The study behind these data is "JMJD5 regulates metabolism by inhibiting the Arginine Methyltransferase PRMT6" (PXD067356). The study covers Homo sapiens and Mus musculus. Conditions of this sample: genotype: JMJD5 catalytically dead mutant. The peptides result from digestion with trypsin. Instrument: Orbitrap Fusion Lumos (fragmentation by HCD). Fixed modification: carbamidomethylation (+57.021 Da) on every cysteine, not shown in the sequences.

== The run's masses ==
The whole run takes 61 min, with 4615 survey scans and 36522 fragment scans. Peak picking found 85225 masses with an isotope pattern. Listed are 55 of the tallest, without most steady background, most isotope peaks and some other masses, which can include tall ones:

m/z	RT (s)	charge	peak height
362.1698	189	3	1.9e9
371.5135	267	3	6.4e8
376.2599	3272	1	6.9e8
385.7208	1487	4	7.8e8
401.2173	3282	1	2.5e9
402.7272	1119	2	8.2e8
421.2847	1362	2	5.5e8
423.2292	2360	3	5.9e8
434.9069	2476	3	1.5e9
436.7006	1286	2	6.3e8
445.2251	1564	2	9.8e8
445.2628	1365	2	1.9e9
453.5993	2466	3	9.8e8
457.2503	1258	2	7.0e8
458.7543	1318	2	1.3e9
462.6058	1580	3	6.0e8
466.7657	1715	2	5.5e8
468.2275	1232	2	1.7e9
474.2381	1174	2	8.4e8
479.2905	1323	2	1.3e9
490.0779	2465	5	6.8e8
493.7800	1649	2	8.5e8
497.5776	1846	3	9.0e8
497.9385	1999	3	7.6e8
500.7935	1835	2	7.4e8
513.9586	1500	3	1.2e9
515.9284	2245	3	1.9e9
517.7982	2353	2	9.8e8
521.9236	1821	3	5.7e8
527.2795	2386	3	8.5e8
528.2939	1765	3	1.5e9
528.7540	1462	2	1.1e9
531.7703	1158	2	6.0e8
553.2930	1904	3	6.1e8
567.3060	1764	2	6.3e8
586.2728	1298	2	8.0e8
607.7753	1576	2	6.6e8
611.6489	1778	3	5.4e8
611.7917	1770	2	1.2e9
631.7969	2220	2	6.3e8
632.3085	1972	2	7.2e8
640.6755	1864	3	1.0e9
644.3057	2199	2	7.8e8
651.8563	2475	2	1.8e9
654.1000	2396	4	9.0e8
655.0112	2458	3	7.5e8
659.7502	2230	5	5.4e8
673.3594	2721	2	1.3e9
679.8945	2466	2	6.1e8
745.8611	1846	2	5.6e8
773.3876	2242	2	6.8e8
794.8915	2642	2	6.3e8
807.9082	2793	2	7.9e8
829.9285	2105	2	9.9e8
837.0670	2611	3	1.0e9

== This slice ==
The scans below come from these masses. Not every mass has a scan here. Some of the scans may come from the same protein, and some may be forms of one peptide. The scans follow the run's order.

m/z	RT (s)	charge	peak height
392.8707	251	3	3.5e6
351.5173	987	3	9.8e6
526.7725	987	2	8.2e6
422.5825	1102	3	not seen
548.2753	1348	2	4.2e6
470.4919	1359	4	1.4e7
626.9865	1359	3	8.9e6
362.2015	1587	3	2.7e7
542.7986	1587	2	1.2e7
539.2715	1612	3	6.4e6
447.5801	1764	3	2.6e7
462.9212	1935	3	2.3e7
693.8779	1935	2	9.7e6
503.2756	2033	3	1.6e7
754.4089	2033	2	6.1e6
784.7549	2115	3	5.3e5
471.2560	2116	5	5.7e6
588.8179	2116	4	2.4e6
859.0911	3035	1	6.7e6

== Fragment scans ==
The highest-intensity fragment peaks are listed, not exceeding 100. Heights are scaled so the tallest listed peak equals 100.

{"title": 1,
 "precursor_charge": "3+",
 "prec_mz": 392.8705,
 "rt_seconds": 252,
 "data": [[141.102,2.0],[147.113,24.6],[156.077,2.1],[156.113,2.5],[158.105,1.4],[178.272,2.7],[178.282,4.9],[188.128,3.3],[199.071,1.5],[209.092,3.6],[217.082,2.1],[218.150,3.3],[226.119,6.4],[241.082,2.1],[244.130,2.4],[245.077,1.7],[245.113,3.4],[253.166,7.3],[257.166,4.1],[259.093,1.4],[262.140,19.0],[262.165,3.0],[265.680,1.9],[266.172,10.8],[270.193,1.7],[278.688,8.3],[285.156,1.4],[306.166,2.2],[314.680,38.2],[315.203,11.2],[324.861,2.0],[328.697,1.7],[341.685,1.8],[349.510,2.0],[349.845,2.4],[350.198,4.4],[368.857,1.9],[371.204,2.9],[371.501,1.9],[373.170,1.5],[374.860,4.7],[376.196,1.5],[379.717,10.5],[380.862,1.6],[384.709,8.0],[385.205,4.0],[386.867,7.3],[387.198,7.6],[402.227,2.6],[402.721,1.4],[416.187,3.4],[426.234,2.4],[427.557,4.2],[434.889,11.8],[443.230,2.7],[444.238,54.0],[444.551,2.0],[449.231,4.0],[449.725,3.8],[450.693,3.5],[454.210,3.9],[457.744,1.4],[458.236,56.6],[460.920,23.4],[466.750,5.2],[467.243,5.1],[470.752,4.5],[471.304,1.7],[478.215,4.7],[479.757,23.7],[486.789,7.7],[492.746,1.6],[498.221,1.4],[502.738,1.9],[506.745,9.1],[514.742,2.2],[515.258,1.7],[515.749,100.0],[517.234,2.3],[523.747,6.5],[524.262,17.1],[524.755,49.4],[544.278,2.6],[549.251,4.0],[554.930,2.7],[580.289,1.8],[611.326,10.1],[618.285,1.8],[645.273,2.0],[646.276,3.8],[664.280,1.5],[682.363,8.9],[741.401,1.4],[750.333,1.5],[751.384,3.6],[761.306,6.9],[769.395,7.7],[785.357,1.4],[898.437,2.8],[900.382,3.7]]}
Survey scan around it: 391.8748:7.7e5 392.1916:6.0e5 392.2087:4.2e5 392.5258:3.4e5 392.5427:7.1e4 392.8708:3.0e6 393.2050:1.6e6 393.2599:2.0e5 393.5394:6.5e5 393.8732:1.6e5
Peak labels: 147.113: y1, 199.071: int. SE-H2O, 217.082: int. SE, 244.130: y2-H2O, 245.077: int. ED, 245.113: y2-NH3, 253.166: b2-NH3, 257.166: b4^2, 262.140: y2, 270.193: b2, 306.166: b5-NH3^2, 314.680: b5^2, 341.685: b6-NH3^2, 350.198: b6^2, 373.170: y3-H2O, 384.709: b7-H2O^2, 385.205: b7-NH3^2, 386.867: prec-H2O^3, 387.198: prec-NH3^3, 449.231: b8-H2O^2, 449.725: b8-NH3^2, 454.210: y8^2, 458.236: b8^2, 478.215: y4, 506.745: b9-H2O^2, 515.749: b9^2, 523.747: y9-NH3^2, 549.251: y5, 611.326: b5-NH3, 664.280: y6, 682.363: b6-NH3, 769.395: b7-NH3, 898.437: b8-NH3
Assignment: IRSRDASEDK (confident)
Protein: Nuclear cap-binding protein subunit 3 (NCBP3, Q53F19)

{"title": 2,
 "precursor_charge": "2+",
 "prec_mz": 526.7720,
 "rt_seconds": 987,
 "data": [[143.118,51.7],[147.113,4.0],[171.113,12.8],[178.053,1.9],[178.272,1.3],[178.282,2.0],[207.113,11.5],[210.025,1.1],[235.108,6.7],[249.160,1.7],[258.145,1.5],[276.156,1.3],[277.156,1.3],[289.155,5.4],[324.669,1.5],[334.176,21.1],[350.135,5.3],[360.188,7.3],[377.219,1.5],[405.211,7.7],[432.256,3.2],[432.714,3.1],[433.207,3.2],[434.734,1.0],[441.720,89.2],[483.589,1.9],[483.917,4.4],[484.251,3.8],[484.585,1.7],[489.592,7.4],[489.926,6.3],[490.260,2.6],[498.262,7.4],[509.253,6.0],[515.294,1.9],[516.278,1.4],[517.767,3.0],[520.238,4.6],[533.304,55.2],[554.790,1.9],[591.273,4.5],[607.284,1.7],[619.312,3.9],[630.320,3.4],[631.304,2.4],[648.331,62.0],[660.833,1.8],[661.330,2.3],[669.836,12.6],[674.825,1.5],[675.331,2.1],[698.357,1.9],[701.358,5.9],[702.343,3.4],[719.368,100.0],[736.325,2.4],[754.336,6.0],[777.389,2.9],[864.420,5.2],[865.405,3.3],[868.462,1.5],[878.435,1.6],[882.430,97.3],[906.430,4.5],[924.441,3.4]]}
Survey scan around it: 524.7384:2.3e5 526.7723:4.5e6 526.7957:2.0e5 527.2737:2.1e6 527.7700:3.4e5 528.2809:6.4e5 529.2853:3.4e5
Peak labels: 143.118: a2, 147.113: y1, 171.113: b2, 207.113: int. YA-CO, 235.108: int. YA, 249.160: int. LY-CO, 258.145: y2-H2O, 276.156: y2, 277.156: int. LY, 324.669: y5^2, 334.176: b3, 350.135: int. YAD, 360.188: y6^2, 377.219: a4, 405.211: b4, 432.256: y3, 432.714: y7-H2O^2, 433.207: y7-NH3^2, 441.720: y7^2, 498.262: y8^2, 515.294: y4-H2O, 516.278: y4-NH3, 517.767: prec-H2O^2, 520.238: b5, 533.304: y4, 630.320: y5-H2O, 631.304: y5-NH3, 648.331: y5, 701.358: y6-H2O, 702.343: y6-NH3, 719.368: y6, 777.389: b7, 864.420: y7-H2O, 865.405: y7-NH3, 878.435: a8, 882.430: y7, 906.430: b8
Assignment: GLYADTREK (confident)
Protein: Nuclear cap-binding protein subunit 3 (NCBP3, Q53F19)

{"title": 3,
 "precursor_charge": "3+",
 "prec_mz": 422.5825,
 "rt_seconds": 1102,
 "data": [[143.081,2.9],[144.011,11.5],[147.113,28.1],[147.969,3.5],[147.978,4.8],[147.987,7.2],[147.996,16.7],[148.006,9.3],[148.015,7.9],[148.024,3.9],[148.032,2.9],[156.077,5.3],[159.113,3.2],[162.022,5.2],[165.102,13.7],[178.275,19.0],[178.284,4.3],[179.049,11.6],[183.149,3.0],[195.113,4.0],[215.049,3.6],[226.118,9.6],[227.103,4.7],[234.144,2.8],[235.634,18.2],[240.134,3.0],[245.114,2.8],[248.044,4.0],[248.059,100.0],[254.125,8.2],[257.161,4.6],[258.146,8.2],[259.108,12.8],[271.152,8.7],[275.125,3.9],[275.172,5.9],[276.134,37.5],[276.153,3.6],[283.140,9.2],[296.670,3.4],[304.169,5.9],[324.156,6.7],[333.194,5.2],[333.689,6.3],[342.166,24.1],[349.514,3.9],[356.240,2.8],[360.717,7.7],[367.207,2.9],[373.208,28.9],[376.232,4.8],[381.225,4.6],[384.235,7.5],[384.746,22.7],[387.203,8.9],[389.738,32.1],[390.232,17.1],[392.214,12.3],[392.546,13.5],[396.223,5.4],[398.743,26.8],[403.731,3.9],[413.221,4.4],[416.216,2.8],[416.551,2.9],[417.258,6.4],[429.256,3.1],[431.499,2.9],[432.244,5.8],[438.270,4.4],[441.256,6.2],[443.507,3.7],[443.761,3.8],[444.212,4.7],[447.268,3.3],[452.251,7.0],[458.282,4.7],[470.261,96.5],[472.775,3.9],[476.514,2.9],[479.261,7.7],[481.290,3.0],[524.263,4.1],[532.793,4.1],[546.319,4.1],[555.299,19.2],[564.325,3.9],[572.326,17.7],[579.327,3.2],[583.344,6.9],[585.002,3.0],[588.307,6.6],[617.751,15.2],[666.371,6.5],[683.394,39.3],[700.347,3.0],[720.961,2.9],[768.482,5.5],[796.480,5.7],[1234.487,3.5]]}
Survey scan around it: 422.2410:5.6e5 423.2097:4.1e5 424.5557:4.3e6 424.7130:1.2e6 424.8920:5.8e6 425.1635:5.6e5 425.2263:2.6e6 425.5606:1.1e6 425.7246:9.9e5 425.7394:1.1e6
Peak labels: 147.113: y1, 235.634: y4^2, 254.125: b2-NH3, 258.146: y2-H2O, 271.152: b2, 276.153: y2, 324.156: int. PPE, 333.194: b6-H2O^2, 333.689: b6-NH3^2, 356.240: a3, 367.207: b3-NH3, 373.208: y3, 384.235: b3, 389.738: b7-H2O^2, 390.232: b7-NH3^2, 398.743: b7^2, 441.256: b4, 447.268: b8^2, 452.251: y4-H2O, 470.261: y4, 555.299: b5, 583.344: y5, 666.371: b6-NH3, 683.394: b6, 768.482: a7, 796.480: b7
Assignment: NRIGNKLPPEK (confident)
Protein: Nuclear cap-binding protein subunit 3 (NCBP3, Q53F19)

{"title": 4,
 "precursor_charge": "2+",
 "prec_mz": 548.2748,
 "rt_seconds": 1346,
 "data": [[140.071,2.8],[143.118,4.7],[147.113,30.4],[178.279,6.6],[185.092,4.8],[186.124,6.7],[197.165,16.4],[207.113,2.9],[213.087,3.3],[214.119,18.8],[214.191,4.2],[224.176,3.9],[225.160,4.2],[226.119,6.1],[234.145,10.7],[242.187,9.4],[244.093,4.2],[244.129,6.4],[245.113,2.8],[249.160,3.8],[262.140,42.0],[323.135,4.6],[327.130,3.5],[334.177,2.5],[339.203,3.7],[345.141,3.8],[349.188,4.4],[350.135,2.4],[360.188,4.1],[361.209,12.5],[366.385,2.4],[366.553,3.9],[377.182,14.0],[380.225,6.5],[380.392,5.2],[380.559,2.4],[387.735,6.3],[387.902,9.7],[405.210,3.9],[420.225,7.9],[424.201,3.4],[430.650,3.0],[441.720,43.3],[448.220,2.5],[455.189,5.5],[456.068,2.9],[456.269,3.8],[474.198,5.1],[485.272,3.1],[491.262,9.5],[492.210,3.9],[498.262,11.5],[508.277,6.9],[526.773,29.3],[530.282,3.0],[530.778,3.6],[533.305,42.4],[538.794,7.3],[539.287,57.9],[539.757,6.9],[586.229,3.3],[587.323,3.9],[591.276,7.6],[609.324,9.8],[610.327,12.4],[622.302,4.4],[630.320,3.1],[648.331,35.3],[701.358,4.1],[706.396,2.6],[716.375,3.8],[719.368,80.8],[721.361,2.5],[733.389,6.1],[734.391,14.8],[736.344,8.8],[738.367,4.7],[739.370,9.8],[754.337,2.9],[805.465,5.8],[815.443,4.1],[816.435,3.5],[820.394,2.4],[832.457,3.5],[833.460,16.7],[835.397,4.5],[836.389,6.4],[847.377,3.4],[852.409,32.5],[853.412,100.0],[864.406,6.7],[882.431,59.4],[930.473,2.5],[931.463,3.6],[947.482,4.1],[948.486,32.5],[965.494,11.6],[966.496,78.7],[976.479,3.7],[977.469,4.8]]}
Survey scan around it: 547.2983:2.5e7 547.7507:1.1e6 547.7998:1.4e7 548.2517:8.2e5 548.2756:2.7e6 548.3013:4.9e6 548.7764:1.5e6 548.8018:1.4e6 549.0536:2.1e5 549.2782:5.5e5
Against scan 2, the neutral mass is about 43.01 Da heavier. Shared peaks include that scan's y1, y4, y5, y6, y6^2, y7, y7^2 and y8^2. Moved by the same mass: scan 2's b2 to 214.119, b3 to 377.182, b4 to 448.220, b7 to 820.394.
Peak labels: 147.113: y1, 186.124: a2, 214.119: b2, 349.188: a3, 350.135: int. YAD, 360.188: y6^2, 377.182: b3, 420.225: a4, 441.720: y7^2, 448.220: b4, 498.262: y8^2, 533.305: y4, 539.757: prec-NH3^2, 630.320: y5-H2O, 648.331: y5, 701.358: y6-H2O, 719.368: y6, 820.394: b7, 882.431: y7
Assignment: [+43.0058]-GLYADTREK (likely)
Protein: Nuclear cap-binding protein subunit 3 (NCBP3, Q53F19), if the peptide is right

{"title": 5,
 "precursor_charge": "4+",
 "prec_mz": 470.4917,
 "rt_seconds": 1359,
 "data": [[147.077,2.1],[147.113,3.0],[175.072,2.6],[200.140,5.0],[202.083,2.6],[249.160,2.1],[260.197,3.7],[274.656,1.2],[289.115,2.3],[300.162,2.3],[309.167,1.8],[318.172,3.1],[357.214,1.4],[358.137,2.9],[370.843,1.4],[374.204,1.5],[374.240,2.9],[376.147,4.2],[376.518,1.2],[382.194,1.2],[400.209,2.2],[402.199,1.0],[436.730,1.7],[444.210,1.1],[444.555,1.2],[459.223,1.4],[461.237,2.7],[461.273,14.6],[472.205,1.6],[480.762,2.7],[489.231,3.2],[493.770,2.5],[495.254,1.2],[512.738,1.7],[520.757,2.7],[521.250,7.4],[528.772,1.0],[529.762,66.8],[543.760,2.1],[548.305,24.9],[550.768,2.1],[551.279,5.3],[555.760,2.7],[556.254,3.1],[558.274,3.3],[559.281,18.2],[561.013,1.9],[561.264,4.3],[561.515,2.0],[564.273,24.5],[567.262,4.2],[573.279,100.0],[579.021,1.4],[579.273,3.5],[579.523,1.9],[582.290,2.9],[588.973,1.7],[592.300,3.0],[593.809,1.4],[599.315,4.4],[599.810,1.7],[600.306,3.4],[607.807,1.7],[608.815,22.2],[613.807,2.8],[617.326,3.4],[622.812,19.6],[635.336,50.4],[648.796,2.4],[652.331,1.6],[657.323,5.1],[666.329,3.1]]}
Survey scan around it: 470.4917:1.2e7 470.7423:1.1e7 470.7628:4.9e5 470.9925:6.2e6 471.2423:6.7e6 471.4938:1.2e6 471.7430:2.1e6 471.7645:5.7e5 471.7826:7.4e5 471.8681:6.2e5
Peak labels: 147.077: int. SS-CO, 147.113: y1, 175.072: int. SS, 200.140: a2, 202.083: int. NS, 260.197: y2, 274.656: y5^2, 289.115: int. SSN, 309.167: y6-H2O^2, 318.172: y6^2, 357.214: y3-NH3, 374.240: y3, 376.147: int. SSSN, 402.199: int. SSNI, 436.730: b7^2, 444.555: b12^3, 461.273: y4, 495.254: y10-H2O^2, 520.757: b9-H2O^2, 521.250: b9-NH3^2, 529.762: b9^2, 548.305: y5, 551.279: y15^3, 564.273: b10-H2O^2, 573.279: b10^2, 588.973: y16^3, 613.807: b11-H2O^2, 617.326: y6-H2O, 622.812: b11^2, 635.336: y6, 657.323: b12-H2O^2, 666.329: b12^2
Assignment: NIRNSMRADSVSSSNIK (confident)
Protein: Nuclear cap-binding protein subunit 3 (NCBP3, Q53F19)

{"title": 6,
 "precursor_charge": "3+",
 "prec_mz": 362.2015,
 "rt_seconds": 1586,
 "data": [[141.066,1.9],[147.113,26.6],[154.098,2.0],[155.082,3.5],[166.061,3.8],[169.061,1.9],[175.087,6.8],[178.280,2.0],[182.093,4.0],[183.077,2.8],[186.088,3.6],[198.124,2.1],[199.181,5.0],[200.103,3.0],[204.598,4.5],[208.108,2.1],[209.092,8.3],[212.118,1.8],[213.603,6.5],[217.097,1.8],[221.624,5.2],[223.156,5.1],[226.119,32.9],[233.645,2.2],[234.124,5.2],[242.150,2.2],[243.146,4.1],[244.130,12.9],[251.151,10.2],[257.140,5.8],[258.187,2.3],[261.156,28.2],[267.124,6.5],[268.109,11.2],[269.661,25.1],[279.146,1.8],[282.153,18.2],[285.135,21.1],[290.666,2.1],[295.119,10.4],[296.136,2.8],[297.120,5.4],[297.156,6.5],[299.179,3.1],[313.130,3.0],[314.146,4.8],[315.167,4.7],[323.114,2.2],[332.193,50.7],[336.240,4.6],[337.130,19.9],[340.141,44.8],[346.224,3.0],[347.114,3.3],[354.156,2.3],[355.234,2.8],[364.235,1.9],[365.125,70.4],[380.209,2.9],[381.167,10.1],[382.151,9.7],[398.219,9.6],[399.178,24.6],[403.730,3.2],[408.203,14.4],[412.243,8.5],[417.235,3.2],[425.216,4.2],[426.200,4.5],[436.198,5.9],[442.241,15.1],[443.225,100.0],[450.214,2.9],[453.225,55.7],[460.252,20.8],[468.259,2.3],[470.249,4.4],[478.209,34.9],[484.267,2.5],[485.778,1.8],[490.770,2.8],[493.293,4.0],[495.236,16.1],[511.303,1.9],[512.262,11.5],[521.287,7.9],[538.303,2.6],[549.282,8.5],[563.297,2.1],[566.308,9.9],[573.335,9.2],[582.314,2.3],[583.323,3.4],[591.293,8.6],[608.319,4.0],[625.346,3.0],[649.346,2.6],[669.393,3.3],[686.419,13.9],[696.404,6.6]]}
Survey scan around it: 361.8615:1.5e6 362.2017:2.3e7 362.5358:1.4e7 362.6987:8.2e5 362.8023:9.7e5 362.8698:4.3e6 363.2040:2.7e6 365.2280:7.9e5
Peak labels: 147.113: y1, 234.124: a2, 243.146: y2-H2O, 244.130: y2-NH3, 261.156: y2, 314.146: int. QAN, 315.167: y3-NH3, 332.193: y3, 355.234: int. LIQ, 364.235: int. HLI, 381.167: b3-H2O, 382.151: b3-NH3, 398.219: int. FHL, 399.178: b3, 403.730: y7-NH3^2, 412.243: y7^2, 442.241: y4-H2O, 443.225: y4-NH3, 460.252: y4, 484.267: a4, 485.778: y8^2, 495.236: b4-NH3, 511.303: int. FHLI, 512.262: b4, 573.335: y5, 608.319: b5-NH3, 625.346: b5, 669.393: y6-NH3, 686.419: y6
Assignment: NFHLIQANK (confident)
Protein: Mesoderm induction early response protein 2 (MIER2, Q8N344)

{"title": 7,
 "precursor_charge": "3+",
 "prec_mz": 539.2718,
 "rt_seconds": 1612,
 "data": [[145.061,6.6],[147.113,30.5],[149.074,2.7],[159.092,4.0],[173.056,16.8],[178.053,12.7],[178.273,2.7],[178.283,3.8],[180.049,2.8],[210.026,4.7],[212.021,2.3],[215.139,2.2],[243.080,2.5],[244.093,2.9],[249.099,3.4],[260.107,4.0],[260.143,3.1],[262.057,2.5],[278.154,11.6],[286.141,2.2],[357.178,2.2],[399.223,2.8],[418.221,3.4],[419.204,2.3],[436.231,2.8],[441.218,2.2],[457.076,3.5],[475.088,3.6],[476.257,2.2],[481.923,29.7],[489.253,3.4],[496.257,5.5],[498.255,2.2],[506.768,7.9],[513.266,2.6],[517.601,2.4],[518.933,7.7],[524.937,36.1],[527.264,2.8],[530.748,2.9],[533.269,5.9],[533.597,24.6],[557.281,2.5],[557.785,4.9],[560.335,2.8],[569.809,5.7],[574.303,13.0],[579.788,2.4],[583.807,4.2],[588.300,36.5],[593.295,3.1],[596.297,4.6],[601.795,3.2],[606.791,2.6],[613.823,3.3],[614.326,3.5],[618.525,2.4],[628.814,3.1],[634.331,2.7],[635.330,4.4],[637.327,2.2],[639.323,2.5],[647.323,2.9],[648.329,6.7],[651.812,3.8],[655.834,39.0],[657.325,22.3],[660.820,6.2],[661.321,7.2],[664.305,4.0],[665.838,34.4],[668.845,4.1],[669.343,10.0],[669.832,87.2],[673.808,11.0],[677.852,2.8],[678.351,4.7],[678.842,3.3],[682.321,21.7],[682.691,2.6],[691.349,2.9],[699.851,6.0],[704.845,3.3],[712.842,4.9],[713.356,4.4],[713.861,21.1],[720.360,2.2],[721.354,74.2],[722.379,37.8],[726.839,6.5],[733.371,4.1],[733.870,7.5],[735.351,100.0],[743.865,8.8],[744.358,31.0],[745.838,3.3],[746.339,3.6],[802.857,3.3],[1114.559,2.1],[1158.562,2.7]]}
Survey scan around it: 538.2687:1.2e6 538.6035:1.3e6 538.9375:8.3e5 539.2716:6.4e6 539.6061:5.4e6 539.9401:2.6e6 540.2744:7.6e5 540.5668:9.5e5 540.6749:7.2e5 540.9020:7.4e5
Peak labels: 145.061: a1, 147.113: y1, 173.056: b1, 260.143: y2-H2O, 278.154: y2, 286.141: b2, 399.223: b7^2, 441.218: y3, 481.923: y12^3, 498.255: b9-NH3^2, 506.768: b9^2, 533.269: prec-H2O^3, 533.597: prec-NH3^3, 557.281: y8-H2O^2, 579.788: b10-NH3^2, 588.300: b10^2, 593.295: y9-NH3^2, 628.814: y10-NH3^2, 637.327: y10^2, 657.325: y11-NH3^2, 660.820: b11-H2O^2, 661.321: b11-NH3^2, 665.838: y11^2, 669.832: b11^2, 713.861: y12-NH3^2, 722.379: y12^2, 726.839: b12-NH3^2, 735.351: b12^2, 1158.562: b10-NH3
Assignment: [+43.0058]-ELGAARRSQYYMK (probable)
Protein: Nuclear cap-binding protein subunit 3 (NCBP3, Q53F19)

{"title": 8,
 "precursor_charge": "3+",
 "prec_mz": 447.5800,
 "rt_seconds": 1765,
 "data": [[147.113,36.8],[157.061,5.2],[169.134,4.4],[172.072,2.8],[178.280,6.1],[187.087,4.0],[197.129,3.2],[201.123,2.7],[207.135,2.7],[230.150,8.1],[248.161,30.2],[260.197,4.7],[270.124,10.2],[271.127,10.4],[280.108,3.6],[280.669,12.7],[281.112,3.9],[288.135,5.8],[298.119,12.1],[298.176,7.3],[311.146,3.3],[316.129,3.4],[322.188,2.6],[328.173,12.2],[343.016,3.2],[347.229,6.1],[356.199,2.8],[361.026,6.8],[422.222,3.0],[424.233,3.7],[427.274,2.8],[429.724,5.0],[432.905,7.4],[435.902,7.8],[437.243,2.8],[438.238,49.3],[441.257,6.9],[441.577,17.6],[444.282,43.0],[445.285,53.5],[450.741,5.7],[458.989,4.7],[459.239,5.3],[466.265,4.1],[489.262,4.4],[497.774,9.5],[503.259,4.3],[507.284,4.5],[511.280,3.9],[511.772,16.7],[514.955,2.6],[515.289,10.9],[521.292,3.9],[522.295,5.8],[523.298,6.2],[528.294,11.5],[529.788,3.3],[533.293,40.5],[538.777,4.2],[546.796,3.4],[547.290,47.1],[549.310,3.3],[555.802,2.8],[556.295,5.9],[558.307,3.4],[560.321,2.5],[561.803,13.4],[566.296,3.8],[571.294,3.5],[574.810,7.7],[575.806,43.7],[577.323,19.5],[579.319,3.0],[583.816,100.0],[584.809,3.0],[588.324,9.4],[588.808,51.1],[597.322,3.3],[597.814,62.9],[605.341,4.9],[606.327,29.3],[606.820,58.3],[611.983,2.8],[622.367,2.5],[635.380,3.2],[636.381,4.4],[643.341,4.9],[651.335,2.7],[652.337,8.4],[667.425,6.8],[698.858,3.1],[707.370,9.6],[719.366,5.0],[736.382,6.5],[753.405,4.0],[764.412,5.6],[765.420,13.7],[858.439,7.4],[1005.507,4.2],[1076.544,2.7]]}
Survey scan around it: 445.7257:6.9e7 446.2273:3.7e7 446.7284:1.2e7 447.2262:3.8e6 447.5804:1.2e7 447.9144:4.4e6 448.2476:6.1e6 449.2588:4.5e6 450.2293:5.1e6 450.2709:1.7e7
Peak labels: 147.113: y1, 172.072: b2, 230.150: y2-H2O, 248.161: y2, 311.146: b3-NH3, 328.173: b3, 424.233: b4-NH3, 429.724: b7-NH3^2, 438.238: b7^2, 441.257: b4, 441.577: prec-H2O^3, 450.741: y7^2, 466.265: y4, 503.259: b8-NH3^2, 507.284: y8^2, 511.772: b8^2, 538.777: b9-NH3^2, 547.290: b9^2, 571.294: b5-NH3, 588.324: b5, 588.808: b10-H2O^2, 597.814: b10^2, 605.341: y5-NH3, 622.367: y5, 719.366: b6, 736.382: y6-NH3, 753.405: y6, 858.439: b7-NH3, 1005.507: b8-NH3, 1076.544: b9-NH3
Assignment: GNRLFMRFATK (confident)
Protein: Nuclear cap-binding protein subunit 3 (NCBP3, Q53F19)

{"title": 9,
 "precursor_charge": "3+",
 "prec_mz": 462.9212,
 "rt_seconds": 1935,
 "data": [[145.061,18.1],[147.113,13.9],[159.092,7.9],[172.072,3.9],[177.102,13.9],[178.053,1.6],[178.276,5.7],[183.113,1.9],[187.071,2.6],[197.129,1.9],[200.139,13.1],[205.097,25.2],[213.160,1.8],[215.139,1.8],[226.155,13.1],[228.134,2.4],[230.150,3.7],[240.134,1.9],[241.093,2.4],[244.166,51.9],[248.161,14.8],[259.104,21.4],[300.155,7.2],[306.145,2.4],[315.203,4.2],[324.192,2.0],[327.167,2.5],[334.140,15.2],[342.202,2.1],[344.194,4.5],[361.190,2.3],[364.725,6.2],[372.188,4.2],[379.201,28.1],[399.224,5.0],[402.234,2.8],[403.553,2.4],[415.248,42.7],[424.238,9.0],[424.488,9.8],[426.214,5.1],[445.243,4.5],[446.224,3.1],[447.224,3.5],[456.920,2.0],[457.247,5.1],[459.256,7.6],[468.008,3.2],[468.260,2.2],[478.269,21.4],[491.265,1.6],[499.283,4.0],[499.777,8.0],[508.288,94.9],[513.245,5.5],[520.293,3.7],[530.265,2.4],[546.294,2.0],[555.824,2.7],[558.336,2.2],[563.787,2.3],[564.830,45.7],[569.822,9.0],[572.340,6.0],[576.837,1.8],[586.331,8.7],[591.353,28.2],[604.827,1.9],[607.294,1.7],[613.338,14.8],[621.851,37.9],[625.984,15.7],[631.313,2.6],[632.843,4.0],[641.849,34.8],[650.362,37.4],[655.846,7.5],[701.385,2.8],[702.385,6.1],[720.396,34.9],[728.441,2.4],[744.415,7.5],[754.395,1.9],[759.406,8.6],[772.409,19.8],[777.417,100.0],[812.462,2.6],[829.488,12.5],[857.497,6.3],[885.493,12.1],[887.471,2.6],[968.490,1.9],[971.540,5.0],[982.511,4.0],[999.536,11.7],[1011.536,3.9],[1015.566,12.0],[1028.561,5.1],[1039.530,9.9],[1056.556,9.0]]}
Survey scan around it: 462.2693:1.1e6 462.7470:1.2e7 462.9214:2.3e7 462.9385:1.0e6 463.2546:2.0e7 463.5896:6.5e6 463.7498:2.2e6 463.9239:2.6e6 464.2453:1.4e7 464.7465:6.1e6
Peak labels: 145.061: b2, 147.113: y1, 159.092: W immonium, 172.072: int. GN, 200.139: int. NL-CO, 226.155: y2-H2O, 228.134: int. NL, 241.093: b3-H2O, 244.166: y2, 259.104: b3, 315.203: y3, 344.194: a4, 364.725: y7^2, 372.188: b4, 402.234: y4, 415.248: y8^2, 456.920: prec-H2O^3, 457.247: prec-NH3^3, 459.256: y5, 499.283: y9-H2O^2, 499.777: y9-NH3^2, 508.288: y9^2, 555.824: y10-H2O^2, 563.787: b11-NH3^2, 564.830: y10^2, 572.340: y6, 613.338: y11-NH3^2, 621.851: y11^2, 641.849: y12-NH3^2, 650.362: y12^2, 728.441: y7, 812.462: y8-NH3, 829.488: y8, 968.490: b9-NH3, 1015.566: y9
Assignment: SGNLWTRLGSAPK (confident)
Protein: Nuclear cap-binding protein subunit 3 (NCBP3, Q53F19)
Likely co-fragmented peptide: FGELVMTK (2+), giving 205.097: b2, 248.161: y2, 334.140: b3, 379.201: y3, 447.224: b4, 478.269: y4, 546.294: b5, 591.353: y5, 720.396: y6, 777.417: y7

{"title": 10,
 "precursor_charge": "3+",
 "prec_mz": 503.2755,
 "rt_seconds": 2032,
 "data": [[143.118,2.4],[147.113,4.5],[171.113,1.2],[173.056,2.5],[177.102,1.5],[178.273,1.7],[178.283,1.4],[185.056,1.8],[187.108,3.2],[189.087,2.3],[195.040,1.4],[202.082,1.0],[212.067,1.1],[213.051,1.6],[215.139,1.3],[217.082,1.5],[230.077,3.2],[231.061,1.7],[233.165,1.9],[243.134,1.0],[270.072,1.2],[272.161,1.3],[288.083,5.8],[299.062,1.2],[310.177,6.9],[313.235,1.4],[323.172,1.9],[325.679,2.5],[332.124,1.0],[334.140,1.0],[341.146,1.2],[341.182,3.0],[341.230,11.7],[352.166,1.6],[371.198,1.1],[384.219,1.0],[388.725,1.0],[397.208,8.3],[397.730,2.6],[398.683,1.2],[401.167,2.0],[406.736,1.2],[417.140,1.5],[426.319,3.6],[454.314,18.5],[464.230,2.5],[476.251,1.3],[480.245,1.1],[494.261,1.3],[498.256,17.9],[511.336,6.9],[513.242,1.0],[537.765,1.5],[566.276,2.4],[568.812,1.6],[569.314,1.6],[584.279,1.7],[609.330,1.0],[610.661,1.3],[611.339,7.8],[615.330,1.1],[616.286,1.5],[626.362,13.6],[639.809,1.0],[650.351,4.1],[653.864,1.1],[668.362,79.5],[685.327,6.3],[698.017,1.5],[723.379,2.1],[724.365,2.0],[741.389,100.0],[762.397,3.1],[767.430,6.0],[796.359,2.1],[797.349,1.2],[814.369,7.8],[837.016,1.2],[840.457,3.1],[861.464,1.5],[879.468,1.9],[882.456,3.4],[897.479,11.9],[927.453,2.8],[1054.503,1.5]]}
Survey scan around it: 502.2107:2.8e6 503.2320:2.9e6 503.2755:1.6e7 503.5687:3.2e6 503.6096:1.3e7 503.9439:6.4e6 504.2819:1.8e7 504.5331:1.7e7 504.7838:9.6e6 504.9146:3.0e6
Peak labels: 143.118: int. IG-CO, 147.113: y1, 171.113: int. IG, 173.056: int. GD, 189.087: int. TS, 215.139: int. LT, 231.061: int. DD, 272.161: int. GLT, 288.083: int. GDD, 310.177: y2, 313.235: a3, 325.679: y6-H2O^2, 341.230: b3, 371.198: b7^2, 384.219: y7^2, 397.208: y3, 401.167: int. IGDD, 426.319: a4, 454.314: b4, 480.245: y4-H2O, 498.256: y4, 511.336: b5, 609.330: b6-NH3, 611.339: y5, 626.362: b6, 650.351: y6-H2O, 668.362: y6, 723.379: b7-H2O, 724.365: b7-NH3, 741.389: b7, 767.430: y7, 840.457: b8, 879.468: b9-H2O, 882.456: y8, 897.479: b9, 1054.503: y10
Assignment: RALIGDDVGLTSYK (confident)
Protein: Nuclear cap-binding protein subunit 3 (NCBP3, Q53F19)

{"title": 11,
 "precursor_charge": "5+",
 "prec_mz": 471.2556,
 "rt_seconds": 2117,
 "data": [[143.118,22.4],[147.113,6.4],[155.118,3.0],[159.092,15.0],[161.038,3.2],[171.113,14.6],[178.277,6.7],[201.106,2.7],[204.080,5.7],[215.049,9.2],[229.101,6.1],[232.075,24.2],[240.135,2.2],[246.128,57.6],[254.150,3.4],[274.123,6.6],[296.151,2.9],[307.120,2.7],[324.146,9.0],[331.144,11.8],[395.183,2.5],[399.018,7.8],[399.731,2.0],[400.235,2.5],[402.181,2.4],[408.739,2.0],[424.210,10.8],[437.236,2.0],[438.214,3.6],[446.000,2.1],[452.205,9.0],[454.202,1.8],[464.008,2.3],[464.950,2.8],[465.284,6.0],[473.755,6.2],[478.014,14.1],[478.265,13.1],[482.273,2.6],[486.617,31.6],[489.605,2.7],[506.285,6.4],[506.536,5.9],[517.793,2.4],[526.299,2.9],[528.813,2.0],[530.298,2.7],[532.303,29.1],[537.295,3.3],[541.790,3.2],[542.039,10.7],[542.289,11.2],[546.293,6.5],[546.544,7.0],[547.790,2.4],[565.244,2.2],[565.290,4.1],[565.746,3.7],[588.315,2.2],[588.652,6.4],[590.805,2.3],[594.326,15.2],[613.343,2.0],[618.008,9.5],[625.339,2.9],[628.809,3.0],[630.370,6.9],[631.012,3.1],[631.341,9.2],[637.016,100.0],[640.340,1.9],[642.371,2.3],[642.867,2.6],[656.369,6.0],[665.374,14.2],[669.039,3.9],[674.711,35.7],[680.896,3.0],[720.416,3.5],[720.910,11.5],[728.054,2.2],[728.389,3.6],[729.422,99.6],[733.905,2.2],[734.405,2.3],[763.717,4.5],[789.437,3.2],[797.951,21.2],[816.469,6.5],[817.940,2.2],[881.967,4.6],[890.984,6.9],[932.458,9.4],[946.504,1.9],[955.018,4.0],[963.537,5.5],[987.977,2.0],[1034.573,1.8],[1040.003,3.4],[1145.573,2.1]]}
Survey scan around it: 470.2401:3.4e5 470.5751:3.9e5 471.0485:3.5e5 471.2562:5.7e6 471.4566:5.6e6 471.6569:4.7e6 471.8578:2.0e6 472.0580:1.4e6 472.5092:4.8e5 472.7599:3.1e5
Peak labels: 143.118: a2, 147.113: y1, 159.092: W immonium, 171.113: b2, 204.080: int. AC-CO, 232.075: int. AC, 246.128: int. CI-CO, 274.123: int. CI, 296.151: int. WH-CO, 324.146: int. WH, 331.144: b3, 395.183: int. AWH, 399.731: y8-H2O^2, 402.181: int. ACIG, 408.739: y8^2, 437.236: y20^5, 452.205: int. GAWH, 473.755: y9-NH3^2, 482.273: y9^2, 486.617: y14^3, 517.793: y10^2, 532.303: y15^3, 594.326: y16^3, 613.343: y6-NH3, 618.008: y17^3, 630.370: y6, 637.016: y18^3, 642.371: int. PARVAF, 674.711: y19^3, 680.896: y13^2, 720.416: y14-H2O^2, 720.910: y14-NH3^2, 728.054: y20^3, 728.389: y20^3 M+1, 729.422: y14^2, 789.437: y15-NH3^2, 797.951: y15^2, 816.469: y8, 890.984: y16^2, 946.504: y9-NH3, 955.018: y18^2, 963.537: y9, 1034.573: y10
Assignment: VACIGAWHPARVAFSVARAGQK (confident)
Protein: Large ribosomal subunit protein uL3 (RPL3, P39023)

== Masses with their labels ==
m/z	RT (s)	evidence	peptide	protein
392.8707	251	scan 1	IRSRDASEDK	NCBP3
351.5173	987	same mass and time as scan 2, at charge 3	GLYADTREK	NCBP3
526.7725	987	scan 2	GLYADTREK	NCBP3
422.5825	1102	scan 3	NRIGNKLPPEK	NCBP3
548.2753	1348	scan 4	[+43.0058]-GLYADTREK (uncertain)	NCBP3, if the peptide is right
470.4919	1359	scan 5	NIRNSMRADSVSSSNIK	NCBP3
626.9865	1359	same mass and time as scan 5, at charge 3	NIRNSMRADSVSSSNIK	NCBP3
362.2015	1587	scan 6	NFHLIQANK	MIER2
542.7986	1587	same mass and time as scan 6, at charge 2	NFHLIQANK	MIER2
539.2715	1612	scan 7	[+43.0058]-ELGAARRSQYYMK	NCBP3
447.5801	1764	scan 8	GNRLFMRFATK	NCBP3
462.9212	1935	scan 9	SGNLWTRLGSAPK	NCBP3
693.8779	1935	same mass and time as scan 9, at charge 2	SGNLWTRLGSAPK	NCBP3
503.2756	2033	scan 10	RALIGDDVGLTSYK	NCBP3
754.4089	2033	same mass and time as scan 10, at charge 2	RALIGDDVGLTSYK	NCBP3
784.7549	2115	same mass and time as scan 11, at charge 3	VACIGAWHPARVAFSVARAGQK	RPL3
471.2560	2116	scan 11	VACIGAWHPARVAFSVARAGQK	RPL3
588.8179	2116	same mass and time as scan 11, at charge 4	VACIGAWHPARVAFSVARAGQK	RPL3
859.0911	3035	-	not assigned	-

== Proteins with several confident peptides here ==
- Scans 1, 2, 3, 5, 7, 8, 9 and 10: 8 peptides of Nuclear cap-binding protein subunit 3 (NCBP3, Q53F19). These scans cover residues 187-196, 255-265, 270-282, 316-329, 435-462, 532-540 and 542-554 of its 620 residues. Scan 4 may belong here too.